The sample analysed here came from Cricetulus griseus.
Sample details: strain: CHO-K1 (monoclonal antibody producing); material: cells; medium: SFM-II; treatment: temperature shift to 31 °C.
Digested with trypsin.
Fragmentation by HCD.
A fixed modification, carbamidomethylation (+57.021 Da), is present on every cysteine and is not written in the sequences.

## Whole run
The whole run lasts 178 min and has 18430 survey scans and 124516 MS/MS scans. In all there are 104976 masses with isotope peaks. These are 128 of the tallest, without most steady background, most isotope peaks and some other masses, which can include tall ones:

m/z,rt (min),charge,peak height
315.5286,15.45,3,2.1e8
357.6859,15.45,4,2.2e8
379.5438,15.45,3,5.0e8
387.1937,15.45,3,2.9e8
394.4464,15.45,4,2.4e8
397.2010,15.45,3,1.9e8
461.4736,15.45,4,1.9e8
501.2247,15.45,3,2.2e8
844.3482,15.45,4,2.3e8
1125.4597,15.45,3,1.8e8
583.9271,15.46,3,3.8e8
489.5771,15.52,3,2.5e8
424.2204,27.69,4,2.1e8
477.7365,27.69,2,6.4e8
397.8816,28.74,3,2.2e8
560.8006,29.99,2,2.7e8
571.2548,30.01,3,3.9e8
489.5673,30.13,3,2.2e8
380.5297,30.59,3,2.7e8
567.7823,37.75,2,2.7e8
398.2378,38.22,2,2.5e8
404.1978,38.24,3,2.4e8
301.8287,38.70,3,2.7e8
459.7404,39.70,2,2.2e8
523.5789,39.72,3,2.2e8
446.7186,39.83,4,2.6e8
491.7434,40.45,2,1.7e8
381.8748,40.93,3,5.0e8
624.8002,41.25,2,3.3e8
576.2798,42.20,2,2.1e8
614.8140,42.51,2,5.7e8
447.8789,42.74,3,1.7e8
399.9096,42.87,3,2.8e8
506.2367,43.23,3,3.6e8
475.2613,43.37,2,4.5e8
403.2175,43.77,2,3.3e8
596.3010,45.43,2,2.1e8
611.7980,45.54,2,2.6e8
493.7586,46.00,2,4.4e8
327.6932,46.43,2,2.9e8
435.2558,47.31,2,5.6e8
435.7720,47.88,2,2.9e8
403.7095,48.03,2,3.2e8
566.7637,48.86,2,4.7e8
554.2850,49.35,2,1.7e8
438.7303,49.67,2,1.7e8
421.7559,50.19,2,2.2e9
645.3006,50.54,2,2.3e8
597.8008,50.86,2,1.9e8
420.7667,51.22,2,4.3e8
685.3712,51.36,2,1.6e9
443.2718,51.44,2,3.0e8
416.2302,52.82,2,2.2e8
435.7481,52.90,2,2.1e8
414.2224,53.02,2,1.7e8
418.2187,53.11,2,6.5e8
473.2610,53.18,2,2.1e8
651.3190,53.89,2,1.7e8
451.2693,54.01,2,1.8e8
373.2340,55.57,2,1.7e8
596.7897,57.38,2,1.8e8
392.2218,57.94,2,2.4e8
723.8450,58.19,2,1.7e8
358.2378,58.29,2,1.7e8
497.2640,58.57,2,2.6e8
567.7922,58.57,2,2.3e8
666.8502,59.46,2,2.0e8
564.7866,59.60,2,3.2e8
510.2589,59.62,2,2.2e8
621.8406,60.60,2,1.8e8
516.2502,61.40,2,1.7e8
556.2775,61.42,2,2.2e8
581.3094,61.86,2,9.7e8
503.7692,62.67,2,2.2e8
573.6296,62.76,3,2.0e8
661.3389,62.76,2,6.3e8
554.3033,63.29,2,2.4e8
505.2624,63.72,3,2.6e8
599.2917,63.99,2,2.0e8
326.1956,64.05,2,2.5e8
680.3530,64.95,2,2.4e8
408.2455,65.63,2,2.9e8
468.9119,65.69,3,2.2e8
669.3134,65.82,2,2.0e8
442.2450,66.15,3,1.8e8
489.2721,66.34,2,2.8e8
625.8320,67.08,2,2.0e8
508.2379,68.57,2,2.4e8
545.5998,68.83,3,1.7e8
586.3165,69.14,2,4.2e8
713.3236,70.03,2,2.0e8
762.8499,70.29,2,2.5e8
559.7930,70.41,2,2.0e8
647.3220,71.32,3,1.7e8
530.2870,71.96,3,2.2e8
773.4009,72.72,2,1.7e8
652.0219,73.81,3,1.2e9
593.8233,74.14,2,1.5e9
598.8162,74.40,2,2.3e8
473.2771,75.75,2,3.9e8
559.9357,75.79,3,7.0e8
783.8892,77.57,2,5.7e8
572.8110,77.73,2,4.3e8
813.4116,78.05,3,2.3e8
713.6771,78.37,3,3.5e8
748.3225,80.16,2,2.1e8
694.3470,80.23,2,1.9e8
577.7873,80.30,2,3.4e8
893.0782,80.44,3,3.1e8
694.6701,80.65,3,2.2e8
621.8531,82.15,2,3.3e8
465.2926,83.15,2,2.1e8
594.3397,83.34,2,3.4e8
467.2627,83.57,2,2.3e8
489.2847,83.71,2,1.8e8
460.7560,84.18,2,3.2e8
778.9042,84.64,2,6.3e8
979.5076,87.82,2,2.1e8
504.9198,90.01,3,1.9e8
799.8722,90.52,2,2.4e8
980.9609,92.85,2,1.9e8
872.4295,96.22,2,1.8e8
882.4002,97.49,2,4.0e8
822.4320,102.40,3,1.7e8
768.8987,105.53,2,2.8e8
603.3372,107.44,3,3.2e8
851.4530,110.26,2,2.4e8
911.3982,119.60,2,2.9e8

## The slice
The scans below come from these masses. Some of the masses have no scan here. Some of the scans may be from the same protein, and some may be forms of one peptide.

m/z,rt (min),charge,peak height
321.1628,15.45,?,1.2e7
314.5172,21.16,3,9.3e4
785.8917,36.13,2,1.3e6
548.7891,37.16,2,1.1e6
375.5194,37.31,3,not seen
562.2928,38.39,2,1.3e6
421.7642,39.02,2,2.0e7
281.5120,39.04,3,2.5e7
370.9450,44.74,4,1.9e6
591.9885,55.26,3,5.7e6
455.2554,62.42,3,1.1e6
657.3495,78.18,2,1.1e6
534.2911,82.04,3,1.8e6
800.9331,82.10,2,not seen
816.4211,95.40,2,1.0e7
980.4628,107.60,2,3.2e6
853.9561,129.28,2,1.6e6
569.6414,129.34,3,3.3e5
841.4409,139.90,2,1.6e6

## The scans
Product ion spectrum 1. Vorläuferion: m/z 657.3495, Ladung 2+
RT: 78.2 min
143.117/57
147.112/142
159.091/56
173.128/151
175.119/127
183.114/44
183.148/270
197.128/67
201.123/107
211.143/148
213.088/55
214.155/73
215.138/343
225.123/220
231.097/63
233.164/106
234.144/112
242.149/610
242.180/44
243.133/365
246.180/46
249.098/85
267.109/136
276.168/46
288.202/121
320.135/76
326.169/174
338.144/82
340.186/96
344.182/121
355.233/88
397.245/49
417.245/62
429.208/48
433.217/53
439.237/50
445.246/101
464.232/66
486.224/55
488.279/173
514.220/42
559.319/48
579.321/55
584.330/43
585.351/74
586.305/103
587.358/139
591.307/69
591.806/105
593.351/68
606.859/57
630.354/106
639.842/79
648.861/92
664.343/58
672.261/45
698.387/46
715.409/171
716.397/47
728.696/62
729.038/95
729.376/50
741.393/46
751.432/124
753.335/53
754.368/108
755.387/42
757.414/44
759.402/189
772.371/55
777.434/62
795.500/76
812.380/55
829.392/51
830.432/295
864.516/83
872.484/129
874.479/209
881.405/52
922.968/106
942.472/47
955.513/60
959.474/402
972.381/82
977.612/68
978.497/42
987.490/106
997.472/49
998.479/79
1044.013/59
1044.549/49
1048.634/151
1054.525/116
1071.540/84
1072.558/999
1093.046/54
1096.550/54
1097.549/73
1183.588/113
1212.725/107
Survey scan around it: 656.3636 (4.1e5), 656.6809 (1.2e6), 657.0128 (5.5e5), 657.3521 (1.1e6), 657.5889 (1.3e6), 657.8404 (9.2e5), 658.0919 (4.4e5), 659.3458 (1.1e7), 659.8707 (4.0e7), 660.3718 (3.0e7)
Annotation: 175.119 is y1 +R, 288.202 is y2 +L, 417.245 is y3 +E, 488.279 is y4 +A, 715.409 is y6 +QV, 830.432 is y7 +D, 959.474 is y8 +E, 1072.558 is y9 +L, 242.149 is b2 +LQ, 355.233 is b3 +L, 698.387 is y6-NH3, 1183.588 is y10-NH3, 591.806 is y10-H2O++, 225.123 is b2-NH3, 214.155 is a2
Likeliest peptide: LQLEDQVAELR [high, 90%]
Another precursor seems to contribute: EDLDKVEPAVIEAQNAVK (3+, m/z 656.68): 147.112 is y1, 246.180 is y2, 559.319 is y5, 630.354 is y6, 759.402 is y7, 829.392 is b7, 872.484 is y8, 1096.550 is b10

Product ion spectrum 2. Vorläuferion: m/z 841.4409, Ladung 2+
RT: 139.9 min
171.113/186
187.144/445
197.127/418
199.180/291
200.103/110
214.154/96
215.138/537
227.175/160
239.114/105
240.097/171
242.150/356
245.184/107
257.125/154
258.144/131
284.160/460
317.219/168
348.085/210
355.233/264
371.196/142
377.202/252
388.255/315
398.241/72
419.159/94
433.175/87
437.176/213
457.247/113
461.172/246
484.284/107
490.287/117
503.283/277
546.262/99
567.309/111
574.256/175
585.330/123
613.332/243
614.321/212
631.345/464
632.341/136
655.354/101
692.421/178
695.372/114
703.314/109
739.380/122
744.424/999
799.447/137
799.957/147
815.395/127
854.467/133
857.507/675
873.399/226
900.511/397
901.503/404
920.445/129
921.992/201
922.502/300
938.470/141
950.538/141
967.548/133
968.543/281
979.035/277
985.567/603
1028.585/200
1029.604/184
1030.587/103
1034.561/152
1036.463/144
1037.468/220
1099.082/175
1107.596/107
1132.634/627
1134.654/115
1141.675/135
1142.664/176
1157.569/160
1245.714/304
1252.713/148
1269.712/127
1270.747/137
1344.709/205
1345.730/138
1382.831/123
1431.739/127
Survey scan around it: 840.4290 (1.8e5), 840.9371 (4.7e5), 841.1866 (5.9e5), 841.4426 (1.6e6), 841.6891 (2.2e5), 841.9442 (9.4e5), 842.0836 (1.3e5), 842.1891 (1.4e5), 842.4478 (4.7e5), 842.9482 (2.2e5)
Annotation: 317.219 is y3 +GIK, 388.255 is y4 +A, 503.283 is y5 +D, 631.345 is y6 +Q, 744.424 is y7 +L, 857.507 is y8 +L, 985.567 is y9 +Q, 1132.634 is y10 +F, 215.138 is b2 +IT, 613.332 is y6-H2O, 967.548 is y9-H2O, 968.543 is y9-NH3, 484.284 is y9-H2O++, 197.127 is b2-H2O, 284.160 is b3-H2O, 187.144 is a2, 242.150 is int AGI, 355.233 is int QLL
Likeliest peptide: ITSCSFQLLQDAGIK at M+1 [high, 90%]

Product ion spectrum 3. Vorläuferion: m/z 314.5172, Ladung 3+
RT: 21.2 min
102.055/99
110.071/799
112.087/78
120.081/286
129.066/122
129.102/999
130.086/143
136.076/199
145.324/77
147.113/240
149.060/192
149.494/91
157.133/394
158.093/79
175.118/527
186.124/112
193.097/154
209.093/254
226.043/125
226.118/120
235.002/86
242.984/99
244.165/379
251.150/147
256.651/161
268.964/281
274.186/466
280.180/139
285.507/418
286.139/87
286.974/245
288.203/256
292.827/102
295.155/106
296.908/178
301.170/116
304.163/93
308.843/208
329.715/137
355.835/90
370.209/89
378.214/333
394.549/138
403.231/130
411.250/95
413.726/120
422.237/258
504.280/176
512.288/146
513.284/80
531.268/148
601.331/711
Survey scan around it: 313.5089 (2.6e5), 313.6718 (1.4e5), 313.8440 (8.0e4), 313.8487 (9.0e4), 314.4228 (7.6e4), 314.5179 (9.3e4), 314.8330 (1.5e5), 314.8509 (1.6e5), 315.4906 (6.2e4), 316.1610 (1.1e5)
Annotation: 175.118 is y1 +R, 304.163 is y2 +E, 403.231 is y3 +V, 504.280 is y4 +T, 601.331 is y5 +P, 301.170 is y5++, 158.093 is y1-NH3, 308.843 is prec-NH3+++, 102.055 is E immonium, 112.087 is R-NH3 immonium
Likeliest peptide: QVLPTVER [moderate, 75%]; else KLAEPVER [very low, 25%]
The evidence is split between these peptides.

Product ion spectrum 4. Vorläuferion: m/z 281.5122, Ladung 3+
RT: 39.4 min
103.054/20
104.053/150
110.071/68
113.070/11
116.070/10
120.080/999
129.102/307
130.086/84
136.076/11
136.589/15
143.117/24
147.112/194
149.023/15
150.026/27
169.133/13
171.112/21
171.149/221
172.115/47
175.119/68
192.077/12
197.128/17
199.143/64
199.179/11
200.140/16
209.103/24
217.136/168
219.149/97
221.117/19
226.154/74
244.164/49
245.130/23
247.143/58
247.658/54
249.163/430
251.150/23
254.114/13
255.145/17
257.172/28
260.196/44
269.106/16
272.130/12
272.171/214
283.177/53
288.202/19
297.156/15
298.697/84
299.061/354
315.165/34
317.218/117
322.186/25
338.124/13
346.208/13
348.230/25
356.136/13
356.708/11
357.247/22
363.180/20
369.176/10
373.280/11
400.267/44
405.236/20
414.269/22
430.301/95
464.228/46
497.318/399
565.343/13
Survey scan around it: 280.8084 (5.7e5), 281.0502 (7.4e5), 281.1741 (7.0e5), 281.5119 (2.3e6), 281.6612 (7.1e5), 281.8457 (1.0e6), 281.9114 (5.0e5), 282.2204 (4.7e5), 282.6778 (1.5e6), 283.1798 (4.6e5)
Annotation: 175.119 is y1 +R, 272.171 is y2 +P, 136.589 is y2++, 400.267 is y3 +K, 497.318 is y4 +P, 249.163 is y4++, 298.697 is y5++ +V, 348.230 is y6++ +V, 247.143 is b2 +FV, 346.208 is b3 +V, 255.145 is y2-NH3, 219.149 is a2, 169.133 is int VP-CO, 171.149 is int VV-CO, 197.128 is int VP, 199.143 is int VV, 226.154 is int PK, 120.080 is F immonium
Likeliest peptide: FVVPKPR [very high, 99%]

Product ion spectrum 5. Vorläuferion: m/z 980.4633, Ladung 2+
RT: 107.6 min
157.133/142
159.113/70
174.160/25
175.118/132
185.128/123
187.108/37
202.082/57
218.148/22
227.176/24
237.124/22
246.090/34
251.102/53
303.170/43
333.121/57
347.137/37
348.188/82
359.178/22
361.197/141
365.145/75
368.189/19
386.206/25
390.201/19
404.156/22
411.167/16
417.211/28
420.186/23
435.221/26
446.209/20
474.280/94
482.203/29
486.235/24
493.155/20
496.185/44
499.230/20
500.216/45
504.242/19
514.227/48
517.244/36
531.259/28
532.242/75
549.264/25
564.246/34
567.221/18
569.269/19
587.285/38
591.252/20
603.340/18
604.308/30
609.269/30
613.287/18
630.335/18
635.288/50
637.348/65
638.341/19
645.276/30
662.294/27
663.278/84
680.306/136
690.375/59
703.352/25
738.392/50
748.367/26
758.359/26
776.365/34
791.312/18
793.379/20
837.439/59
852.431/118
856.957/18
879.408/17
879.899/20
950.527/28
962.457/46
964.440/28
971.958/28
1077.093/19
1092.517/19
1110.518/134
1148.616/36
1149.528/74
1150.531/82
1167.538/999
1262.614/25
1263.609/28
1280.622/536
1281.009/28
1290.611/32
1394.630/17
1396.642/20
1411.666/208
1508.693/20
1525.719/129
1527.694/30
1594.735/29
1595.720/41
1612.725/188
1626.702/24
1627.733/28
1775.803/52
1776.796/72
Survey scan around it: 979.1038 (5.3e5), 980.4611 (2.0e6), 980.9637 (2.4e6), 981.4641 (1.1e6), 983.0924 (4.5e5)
Annotation: 175.118 is y1 +R, 361.197 is y2 +W, 474.280 is y3 +L, 637.348 is y4 +Y, 738.392 is y5 +T, 852.431 is y6 +N, 1110.518 is y8 +EE, 1167.538 is y9 +G, 1280.622 is y10 +L, 1411.666 is y11 +M, 1525.719 is y12 +N, 1612.725 is y13 +S, 1775.803 is y14 +Y, 185.128 is b2 +AL, 348.188 is b3 +Y, 435.221 is b4 +S, 549.264 is b5 +N, 680.306 is b6 +M, 793.379 is b7 +L, 964.440 is y7-NH3, 1092.517 is y8-H2O, 1149.528 is y9-H2O, 1262.614 is y10-H2O, 1263.609 is y10-NH3, 1394.630 is y11-NH3, 1508.693 is y12-NH3, 1594.735 is y13-H2O, 1595.720 is y13-NH3, 879.408 is y14-H2O++, 879.899 is y14-NH3++, 417.211 is b4-H2O, 531.259 is b5-H2O, 532.242 is b5-NH3, 662.294 is b6-H2O, 663.278 is b6-NH3, 776.365 is b7-NH3, 157.133 is a2, 971.958 is prec-NH3++, 202.082 is int SN, 246.090 is int NM, 251.102 is int YS, 333.121 is int SNM, 365.145 is int YSN, 496.185 is int YSNM, 1150.531 is y9-H2O iso1, 1776.796 is y14 iso1
Likeliest peptide: ALYSNMLGEENTYLWR [very high, 99%]

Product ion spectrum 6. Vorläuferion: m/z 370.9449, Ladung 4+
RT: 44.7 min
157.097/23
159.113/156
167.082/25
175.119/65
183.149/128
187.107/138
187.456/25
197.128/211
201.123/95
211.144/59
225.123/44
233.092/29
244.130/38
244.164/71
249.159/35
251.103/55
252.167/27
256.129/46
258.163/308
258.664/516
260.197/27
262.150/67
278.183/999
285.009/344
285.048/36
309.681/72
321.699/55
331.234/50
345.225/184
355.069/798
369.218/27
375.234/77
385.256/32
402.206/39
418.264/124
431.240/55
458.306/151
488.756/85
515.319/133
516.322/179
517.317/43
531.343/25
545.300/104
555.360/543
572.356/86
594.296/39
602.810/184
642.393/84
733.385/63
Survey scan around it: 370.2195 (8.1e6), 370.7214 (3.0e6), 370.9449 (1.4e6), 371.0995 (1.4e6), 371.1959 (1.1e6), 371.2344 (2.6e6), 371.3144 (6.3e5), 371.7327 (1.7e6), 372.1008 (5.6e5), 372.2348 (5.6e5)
Annotation: 175.119 is y1 +R, 262.150 is y2 +S, 375.234 is y3 +I, 252.167 is y4++ +K, 309.681 is y5++ +D, 733.385 is y6 +D, 431.240 is y7++ +K, 488.756 is y8++ +D, 545.300 is y9++ +L, 602.810 is y10++ +D, 402.206 is y10+++, 594.296 is y10-NH3++, 249.159 is a2
Likeliest peptide: LYDLDKDDKISR [high, 90%]

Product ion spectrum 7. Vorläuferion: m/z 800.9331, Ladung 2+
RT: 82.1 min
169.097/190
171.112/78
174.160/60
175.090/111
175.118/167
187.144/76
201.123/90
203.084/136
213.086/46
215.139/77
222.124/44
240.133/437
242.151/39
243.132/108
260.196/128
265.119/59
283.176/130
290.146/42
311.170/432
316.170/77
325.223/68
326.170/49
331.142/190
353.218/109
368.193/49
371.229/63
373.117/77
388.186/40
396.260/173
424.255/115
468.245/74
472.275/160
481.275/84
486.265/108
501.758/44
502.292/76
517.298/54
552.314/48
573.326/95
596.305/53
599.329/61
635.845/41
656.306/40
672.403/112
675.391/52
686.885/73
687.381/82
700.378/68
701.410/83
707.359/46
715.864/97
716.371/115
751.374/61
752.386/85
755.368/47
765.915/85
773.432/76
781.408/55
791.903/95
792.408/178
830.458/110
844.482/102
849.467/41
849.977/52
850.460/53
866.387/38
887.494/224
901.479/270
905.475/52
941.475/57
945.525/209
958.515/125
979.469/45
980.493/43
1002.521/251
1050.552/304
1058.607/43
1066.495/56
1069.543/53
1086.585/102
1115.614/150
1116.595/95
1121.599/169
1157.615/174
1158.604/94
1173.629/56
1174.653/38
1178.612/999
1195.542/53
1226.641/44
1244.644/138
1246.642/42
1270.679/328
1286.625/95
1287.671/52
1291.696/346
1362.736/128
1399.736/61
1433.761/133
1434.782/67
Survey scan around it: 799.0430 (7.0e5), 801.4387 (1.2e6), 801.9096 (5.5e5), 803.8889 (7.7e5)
Annotation: 675.391 is y6, 901.479 is y8 +PE, 1002.521 is y9 +T, 501.758 is y9++, 1115.614 is y10 +I, 1244.644 is y11 +E, 686.885 is y12++ +K, 486.265 is b4, 599.329 is b5 +I, 700.378 is b6 +T, 1226.641 is y11-H2O, 468.245 is b4-H2O, 201.123 is a2, 792.408 is prec-NH3++, 687.381 is y12++ iso1
Likeliest peptide: DLKEITPEGLQMVK [high, 90%]
Another precursor seems to contribute: APAAIGAYSQAVLVDR (2+, m/z 801.43): 169.097 is b2, 175.118 is y1, 240.133 is b3, 290.146 is y2, 311.170 is b4, 424.255 is b5, 481.275 is b6, 502.292 is y4, 552.314 is b7, 672.403 is y6, 887.494 is y8, 1050.552 is y9, 1178.612 is y11, 1291.696 is y12, 1362.736 is y13, 1433.761 is y14

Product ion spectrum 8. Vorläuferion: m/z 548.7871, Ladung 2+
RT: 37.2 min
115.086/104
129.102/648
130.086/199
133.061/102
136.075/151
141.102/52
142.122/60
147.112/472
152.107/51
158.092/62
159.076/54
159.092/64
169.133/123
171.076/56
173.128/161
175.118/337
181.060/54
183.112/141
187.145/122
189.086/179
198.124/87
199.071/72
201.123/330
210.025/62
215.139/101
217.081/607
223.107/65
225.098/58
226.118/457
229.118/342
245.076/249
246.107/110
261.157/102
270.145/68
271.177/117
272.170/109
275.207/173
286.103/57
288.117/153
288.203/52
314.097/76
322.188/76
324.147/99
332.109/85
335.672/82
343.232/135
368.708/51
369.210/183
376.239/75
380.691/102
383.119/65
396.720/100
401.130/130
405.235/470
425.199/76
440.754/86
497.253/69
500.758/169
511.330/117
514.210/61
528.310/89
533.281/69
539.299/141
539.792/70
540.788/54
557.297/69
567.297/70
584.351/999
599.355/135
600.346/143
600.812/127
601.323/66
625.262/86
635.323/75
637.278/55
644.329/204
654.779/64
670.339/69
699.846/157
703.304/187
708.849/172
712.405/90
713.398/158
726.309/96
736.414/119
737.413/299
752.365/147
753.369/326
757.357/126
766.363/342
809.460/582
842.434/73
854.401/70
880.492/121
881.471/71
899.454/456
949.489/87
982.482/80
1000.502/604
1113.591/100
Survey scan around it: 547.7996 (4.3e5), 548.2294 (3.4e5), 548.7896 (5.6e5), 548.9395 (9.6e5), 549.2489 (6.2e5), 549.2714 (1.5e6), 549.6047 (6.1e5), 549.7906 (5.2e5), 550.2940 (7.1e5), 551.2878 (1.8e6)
Annotation: 175.118 is y1 +R, 288.203 is y2 +L, 584.351 is y5 +PAQ, 712.405 is y6 +Q, 809.460 is y7 +P, 405.235 is y7++, 880.492 is y8 +A, 440.754 is y8++, 217.081 is b2 +SE, 288.117 is b3 +A, 158.092 is y1-NH3, 271.177 is y2-NH3, 396.720 is y7-NH3++, 199.071 is b2-H2O, 189.086 is a2, 539.792 is prec-H2O++
Likeliest peptide: SEAPQPAQLR [very high, 99%]
Another precursor seems to contribute: IDESSLTGESDHVKK (3+, m/z 548.94): 147.112 is y1, 229.118 is b2, 275.207 is y2, 511.330 is y4, 842.434 is y7, 899.454 is y8, 1000.502 is y9, 1113.591 is y10

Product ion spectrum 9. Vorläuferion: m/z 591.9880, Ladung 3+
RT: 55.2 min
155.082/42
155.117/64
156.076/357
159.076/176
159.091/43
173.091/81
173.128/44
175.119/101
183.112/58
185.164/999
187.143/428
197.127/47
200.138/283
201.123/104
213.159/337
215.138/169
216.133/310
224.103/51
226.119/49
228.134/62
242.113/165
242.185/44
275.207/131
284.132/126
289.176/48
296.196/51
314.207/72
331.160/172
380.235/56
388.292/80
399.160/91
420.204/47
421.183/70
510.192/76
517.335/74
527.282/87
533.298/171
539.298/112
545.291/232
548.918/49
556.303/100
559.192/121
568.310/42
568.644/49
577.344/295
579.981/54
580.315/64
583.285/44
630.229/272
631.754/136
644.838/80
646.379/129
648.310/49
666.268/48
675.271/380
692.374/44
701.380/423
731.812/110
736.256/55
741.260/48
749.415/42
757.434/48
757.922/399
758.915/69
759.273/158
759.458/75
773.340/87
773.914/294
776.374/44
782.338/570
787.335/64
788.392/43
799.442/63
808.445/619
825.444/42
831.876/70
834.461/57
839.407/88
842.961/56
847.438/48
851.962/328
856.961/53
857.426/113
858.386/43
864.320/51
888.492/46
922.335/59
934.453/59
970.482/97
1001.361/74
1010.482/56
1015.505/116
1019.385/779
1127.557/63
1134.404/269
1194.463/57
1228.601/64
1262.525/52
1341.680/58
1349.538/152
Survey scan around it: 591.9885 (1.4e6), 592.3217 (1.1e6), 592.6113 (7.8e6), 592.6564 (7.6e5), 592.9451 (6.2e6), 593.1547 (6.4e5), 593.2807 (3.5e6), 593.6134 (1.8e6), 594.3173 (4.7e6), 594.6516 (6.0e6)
Annotation: 275.207 is y2 +KK, 388.292 is y3 +I, 517.335 is y4 +E, 646.379 is y5 +E, 759.458 is y6 +L, 380.235 is y6++, 888.492 is y7 +E, 644.838 is y10++ +RDE, 701.380 is y11++ +L, 757.922 is y12++ +L, 808.445 is y13++ +T, 539.298 is y13+++, 851.962 is y14++ +S, 568.310 is y14+++, 159.076 is b2 +AS, 1015.505 is b9, 692.374 is y11-H2O++, 749.415 is y12-NH3++, 799.442 is y13-H2O++, 842.961 is y14-H2O++, 242.113 is b3-H2O, 568.644 is y14+++ iso1
Likeliest peptide: ASTLLRDEELEEIKK [very high, 99%]

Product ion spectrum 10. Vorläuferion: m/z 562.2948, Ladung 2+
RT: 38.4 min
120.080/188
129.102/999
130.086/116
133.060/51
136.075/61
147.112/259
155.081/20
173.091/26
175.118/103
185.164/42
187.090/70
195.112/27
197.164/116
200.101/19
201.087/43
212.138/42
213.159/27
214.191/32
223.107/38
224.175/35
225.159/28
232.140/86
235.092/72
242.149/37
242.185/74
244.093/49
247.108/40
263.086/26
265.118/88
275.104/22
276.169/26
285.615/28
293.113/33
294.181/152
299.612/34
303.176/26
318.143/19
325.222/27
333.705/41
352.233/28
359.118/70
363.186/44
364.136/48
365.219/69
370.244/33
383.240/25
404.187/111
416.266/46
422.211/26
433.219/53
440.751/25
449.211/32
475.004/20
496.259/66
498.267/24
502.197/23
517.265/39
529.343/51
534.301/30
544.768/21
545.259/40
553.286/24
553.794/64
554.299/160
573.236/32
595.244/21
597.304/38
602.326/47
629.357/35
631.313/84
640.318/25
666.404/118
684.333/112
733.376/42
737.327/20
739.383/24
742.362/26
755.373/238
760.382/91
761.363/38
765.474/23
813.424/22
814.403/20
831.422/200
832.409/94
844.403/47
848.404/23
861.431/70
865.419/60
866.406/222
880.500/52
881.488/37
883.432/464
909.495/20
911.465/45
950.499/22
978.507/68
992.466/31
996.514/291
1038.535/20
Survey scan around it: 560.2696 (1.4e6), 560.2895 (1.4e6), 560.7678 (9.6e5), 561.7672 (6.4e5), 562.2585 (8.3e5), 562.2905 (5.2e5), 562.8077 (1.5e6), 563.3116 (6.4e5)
Annotation: 175.118 is y1 +R, 303.176 is y2 +Q, 416.266 is y3 +I, 529.343 is y4 +I, 666.404 is y5 +H, 333.705 is y5++, 765.474 is y6 +V, 383.240 is y6++, 880.500 is y7 +D, 440.751 is y7++, 244.093 is b2 +DQ, 359.118 is b3 +D, 595.244 is b5 +VH, 553.286 is prec-H2O++
Likeliest peptide: DQDVHIIQR [high, 90%]
Another precursor seems to contribute: KIQASTMAFK (2+, m/z 562.81): 147.112 is y1, 242.185 is b2, 294.181 is y2, 365.219 is y3, 370.244 is b3, 496.259 is y4, 597.304 is y5, 629.357 is b6, 684.333 is y6, 755.373 is y7, 883.432 is y8, 978.507 is b9, 996.514 is y9

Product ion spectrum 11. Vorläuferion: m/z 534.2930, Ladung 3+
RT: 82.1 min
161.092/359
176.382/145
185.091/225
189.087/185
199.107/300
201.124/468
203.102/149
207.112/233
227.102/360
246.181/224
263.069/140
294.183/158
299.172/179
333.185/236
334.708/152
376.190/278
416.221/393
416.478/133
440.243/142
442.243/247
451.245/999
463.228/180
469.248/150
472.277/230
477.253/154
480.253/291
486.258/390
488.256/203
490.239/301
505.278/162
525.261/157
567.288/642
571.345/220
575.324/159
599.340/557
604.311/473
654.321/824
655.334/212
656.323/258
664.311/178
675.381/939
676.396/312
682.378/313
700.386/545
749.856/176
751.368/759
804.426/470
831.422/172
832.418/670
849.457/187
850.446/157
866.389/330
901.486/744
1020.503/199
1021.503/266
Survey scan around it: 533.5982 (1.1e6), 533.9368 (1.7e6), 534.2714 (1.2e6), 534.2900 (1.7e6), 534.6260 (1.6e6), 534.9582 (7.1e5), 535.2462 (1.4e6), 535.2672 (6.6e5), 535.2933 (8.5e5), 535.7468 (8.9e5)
The same neutral mass as scan 7, at another charge and at about the same time. Shared peaks include that scan's b4, b5, b6, y6 and y8.
Annotation: 246.181 is y2 +VK, 505.278 is y4 +QM, 675.381 is y6 +GL, 804.426 is y7 +E, 901.486 is y8 +P, 451.245 is y8++, 486.258 is b4, 599.340 is b5 +I, 700.386 is b6 +T, 488.256 is y4-NH3, 442.243 is y8-H2O++, 682.378 is b6-H2O, 604.311 is b11-NH3++, 201.124 is a2, 571.345 is a5, 299.172 is int GLQ, 472.277 is int KEIT
Likeliest peptide: DLKEITPEGLQMVK [very high, 99%]

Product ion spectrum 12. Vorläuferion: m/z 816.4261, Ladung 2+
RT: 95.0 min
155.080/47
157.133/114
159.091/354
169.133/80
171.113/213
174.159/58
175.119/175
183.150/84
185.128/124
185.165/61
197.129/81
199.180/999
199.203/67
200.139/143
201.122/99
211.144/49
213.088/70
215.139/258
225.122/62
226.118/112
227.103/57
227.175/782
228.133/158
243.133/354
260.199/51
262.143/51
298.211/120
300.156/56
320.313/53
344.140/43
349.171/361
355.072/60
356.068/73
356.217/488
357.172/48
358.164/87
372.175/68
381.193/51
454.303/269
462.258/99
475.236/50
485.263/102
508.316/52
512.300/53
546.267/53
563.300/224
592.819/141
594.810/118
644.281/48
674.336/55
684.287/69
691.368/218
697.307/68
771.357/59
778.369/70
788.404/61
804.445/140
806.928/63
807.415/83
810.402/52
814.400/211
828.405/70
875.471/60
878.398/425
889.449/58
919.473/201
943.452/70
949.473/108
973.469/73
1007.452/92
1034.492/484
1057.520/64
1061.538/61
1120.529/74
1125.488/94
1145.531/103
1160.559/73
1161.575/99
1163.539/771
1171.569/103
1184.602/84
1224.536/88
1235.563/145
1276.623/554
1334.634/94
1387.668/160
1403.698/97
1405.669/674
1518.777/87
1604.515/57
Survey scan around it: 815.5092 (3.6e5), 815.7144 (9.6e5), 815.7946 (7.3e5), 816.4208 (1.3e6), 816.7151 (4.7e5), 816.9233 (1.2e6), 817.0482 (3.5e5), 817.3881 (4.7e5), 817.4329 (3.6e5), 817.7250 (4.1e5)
Annotation: 262.143 is y2 +DK, 349.171 is y3 +S, 462.258 is y4 +I, 563.300 is y5 +T, 691.368 is y6 +Q, 804.445 is y7 +I, 919.473 is y8 +D, 1034.492 is y9 +D, 1163.539 is y10 +E, 1276.623 is y11 +L, 1405.669 is y12 +E, 1518.777 is y13 +L, 227.175 is b2 +IL, 356.217 is b3 +E, 828.405 is b7, 546.267 is y5-NH3, 674.336 is y6-NH3, 1145.531 is y10-H2O, 1387.668 is y12-H2O, 199.180 is a2, 807.415 is prec-H2O++, 197.129 is int TI-H2O, 201.122 is int IS, 215.139 is int TI, 225.122 is int LE-H2O, 243.133 is int LE, 372.175 is int ELE, 485.263 is int LELE
Likeliest peptide: ILELEDDIQTISDK [high, 90%]

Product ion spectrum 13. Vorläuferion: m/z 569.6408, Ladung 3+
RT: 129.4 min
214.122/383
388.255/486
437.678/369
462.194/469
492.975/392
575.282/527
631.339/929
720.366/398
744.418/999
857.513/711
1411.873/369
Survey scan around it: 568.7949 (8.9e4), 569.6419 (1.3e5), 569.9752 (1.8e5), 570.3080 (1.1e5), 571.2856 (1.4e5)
Annotation: 388.255 is y4, 631.339 is y6 +QD, 744.418 is y7 +L, 857.513 is y8 +L, 462.194 is b4, 575.282 is b5 +I
Likeliest peptide: ITSCIFQLLQDAGIK [high, 90%]

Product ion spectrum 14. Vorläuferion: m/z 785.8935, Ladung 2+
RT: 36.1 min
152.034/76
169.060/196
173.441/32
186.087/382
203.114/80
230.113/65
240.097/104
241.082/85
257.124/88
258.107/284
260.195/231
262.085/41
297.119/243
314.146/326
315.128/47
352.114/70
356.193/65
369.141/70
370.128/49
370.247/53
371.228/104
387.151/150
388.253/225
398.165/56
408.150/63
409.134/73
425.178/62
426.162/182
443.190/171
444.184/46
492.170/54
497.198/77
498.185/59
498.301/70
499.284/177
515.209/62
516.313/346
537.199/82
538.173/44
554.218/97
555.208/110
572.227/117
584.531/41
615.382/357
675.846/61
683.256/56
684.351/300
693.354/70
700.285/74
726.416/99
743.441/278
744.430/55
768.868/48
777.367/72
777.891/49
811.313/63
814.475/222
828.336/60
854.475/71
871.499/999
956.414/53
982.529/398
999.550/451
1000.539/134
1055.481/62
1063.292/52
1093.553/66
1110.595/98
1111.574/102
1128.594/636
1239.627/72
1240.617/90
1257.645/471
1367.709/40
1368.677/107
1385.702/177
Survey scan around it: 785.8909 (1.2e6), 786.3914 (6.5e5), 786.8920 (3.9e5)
Annotation: 260.195 is y2 +LK, 388.253 is y3 +Q, 516.313 is y4 +Q, 615.382 is y5 +V, 743.441 is y6 +Q, 814.475 is y7 +A, 871.499 is y8 +G, 999.550 is y9 +Q, 1128.594 is y10 +E, 1257.645 is y11 +E, 1385.702 is y12 +Q, 693.354 is y12++, 186.087 is b2 +GQ, 314.146 is b3 +Q, 443.190 is b4 +E, 572.227 is b5 +E, 700.285 is b6 +Q, 828.336 is b8 +GA, 956.414 is b9 +Q, 1055.481 is b10 +V, 370.247 is y3-H2O, 371.228 is y3-NH3, 498.301 is y4-H2O, 499.284 is y4-NH3, 726.416 is y6-NH3, 854.475 is y8-NH3, 982.529 is y9-NH3, 1110.595 is y10-H2O, 1111.574 is y10-NH3, 1239.627 is y11-H2O, 1240.617 is y11-NH3, 1367.709 is y12-H2O, 1368.677 is y12-NH3, 684.351 is y12-H2O++, 169.060 is b2-NH3, 297.119 is b3-NH3, 425.178 is b4-H2O, 426.162 is b4-NH3, 554.218 is b5-H2O, 555.208 is b5-NH3, 683.256 is b6-NH3, 811.313 is b8-NH3, 777.367 is prec-NH3++, 230.113 is int QE-CO, 240.097 is int QE-H2O, 257.124 is int QQ, 258.107 is int QE, 315.128 is int EQG, 356.193 is int QVQ, 369.141 is int QEE-H2O, 387.151 is int QEE, 515.209 is int QQEE
Likeliest peptide: GQQEEQGAQVQQLK [very high, 99%]

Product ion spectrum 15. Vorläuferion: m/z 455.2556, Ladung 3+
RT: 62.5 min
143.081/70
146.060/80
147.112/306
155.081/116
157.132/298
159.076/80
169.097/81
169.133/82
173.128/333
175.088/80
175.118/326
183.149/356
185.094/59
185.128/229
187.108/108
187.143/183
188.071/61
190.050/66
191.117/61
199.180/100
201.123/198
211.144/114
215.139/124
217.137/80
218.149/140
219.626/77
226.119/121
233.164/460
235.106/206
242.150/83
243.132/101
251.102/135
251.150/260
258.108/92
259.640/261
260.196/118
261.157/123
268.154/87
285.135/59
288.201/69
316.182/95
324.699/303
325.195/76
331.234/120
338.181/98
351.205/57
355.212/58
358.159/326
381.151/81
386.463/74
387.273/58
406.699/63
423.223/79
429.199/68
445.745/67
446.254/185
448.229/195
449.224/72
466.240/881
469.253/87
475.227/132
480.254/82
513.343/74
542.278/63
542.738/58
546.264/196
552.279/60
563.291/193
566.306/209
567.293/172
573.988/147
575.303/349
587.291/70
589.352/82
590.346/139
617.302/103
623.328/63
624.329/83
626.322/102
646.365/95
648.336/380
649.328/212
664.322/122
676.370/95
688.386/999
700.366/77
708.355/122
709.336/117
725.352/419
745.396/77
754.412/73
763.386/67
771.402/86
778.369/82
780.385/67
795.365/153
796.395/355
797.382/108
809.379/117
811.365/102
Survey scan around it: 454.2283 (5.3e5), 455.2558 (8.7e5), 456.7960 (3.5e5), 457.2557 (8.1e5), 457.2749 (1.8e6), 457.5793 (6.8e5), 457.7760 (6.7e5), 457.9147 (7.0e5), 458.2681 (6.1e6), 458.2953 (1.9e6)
Annotation: 147.112 is y1 +K, 218.149 is y2 +A, 331.234 is y3 +L, 446.254 is y4 +D, 575.303 is y5 +E, 688.386 is y6 +L, 251.150 is b2 +LH, 338.181 is b3 +S, 466.240 is b4 +Q, 563.291 is b5 +P, 676.370 is b6 +I, 201.123 is y2-NH3, 448.229 is b4-H2O, 546.264 is b5-NH3, 358.159 is int LED, 429.199 is int EDLA
Likeliest peptide: LHSQPILEDLAK [very high, 99%]

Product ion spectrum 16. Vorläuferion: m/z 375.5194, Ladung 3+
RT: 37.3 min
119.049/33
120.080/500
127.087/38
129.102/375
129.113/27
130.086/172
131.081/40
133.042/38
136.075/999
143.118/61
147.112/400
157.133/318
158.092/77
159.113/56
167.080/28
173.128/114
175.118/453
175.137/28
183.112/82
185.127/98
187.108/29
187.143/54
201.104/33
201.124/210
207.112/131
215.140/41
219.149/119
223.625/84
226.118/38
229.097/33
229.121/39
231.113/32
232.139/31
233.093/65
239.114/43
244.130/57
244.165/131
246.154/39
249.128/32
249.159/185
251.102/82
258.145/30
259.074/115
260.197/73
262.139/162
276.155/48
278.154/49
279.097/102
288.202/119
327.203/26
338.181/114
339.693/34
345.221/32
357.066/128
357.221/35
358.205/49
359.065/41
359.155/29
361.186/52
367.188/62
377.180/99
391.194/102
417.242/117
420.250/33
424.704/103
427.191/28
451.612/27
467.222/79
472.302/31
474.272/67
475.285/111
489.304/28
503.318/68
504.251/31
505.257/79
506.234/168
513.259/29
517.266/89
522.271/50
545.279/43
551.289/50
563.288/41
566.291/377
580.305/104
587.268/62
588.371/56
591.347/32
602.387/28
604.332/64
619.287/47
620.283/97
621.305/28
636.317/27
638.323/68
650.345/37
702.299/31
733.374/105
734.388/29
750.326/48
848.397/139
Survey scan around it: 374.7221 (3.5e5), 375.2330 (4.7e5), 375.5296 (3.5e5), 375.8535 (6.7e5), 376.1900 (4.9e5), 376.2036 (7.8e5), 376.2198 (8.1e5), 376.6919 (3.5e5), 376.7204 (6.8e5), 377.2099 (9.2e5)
Annotation: 147.112 is y1 +K, 262.139 is y2 +D, 733.374 is y6, 367.188 is y6++, 848.397 is y7 +D, 424.704 is y7++, 506.234 is y8++ +Y, 505.257 is b4, 620.283 is b5 +D, 129.102 is y1-H2O, 130.086 is y1-NH3, 244.130 is y2-H2O, 359.155 is y3-H2O, 249.159 is a2, 136.075 is Y immonium
Likeliest peptide: LYDLDKDDK [very high, 99%]

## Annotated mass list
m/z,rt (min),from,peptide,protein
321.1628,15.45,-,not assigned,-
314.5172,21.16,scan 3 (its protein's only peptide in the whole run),QVLPTVER (uncertain),"Klhl32, if the peptide is right (rests on one peptide)"
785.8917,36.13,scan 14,GQQEEQGAQVQQLK,Calcium-binding and coiled-coil domain-containing protein 1 (A0A3L7IDI9)
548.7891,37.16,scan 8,SEAPQPAQLR,DNA-directed RNA polymerase (G3HF40)
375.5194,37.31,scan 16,LYDLDKDDK,Chp1
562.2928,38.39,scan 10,DQDVHIIQR,DNA-directed RNA polymerase (G3HF40)
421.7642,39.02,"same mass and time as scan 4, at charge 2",FVVPKPR,Slc25a3
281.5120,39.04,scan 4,FVVPKPR,Slc25a3
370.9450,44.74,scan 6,LYDLDKDDKISR,Chp1
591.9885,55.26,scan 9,ASTLLRDEELEEIKK,Chp1
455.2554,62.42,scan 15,LHSQPILEDLAK,DNA-directed RNA polymerase (G3HF40)
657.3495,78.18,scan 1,LQLEDQVAELR,Calcium-binding and coiled-coil domain-containing protein 1 (A0A3L7IDI9)
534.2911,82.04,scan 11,DLKEITPEGLQMVK,a variant or close relative of PAICS
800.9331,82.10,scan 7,DLKEITPEGLQMVK,a variant or close relative of PAICS
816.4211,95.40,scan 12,ILELEDDIQTISDK,Calcium-binding and coiled-coil domain-containing protein 1 (A0A3L7IDI9)
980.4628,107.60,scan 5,ALYSNMLGEENTYLWR,Slc25a3
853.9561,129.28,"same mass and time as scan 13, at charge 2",ITSCIFQLLQDAGIK,PAICS
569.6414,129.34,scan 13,ITSCIFQLLQDAGIK,PAICS
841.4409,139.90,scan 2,ITSCSFQLLQDAGIK at M+1,a variant or close relative of PAICS

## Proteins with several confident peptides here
- Scans 1, 12 and 14: 3 peptides of Calcium-binding and coiled-coil domain-containing protein 1 (LOC100768405, A0A3L7IDI9). These scans cover residues 168-178, 230-243 and 305-318 of its 715 residues.
- Scans 2, 7, 11 and 13: 3 peptides of Bifunctional phosphoribosylaminoimidazole carboxylase/phosphoribosylaminoimidazole succinocarboxamide synthetase (PAICS, M1RNR0) or of its close relatives.
- Scans 4 and 5: 2 peptides of Solute carrier family 25 member 3 (Slc25a3, A0A8C2M651). These scans cover residues 142-157 and 244-250 of its 358 residues.
- Scans 6, 9 and 16: 3 peptides of Calcineurin B homologous protein 1 (Chp1, A0A8C2MQM8). These scans cover residues 5-19 and 121-132 of its 195 residues.
- Scans 8, 10 and 15: 3 peptides of DNA-directed RNA polymerase (I79_009193, G3HF40). These scans cover residues 278-286, 704-713 and 1171-1182 of its 1232 residues.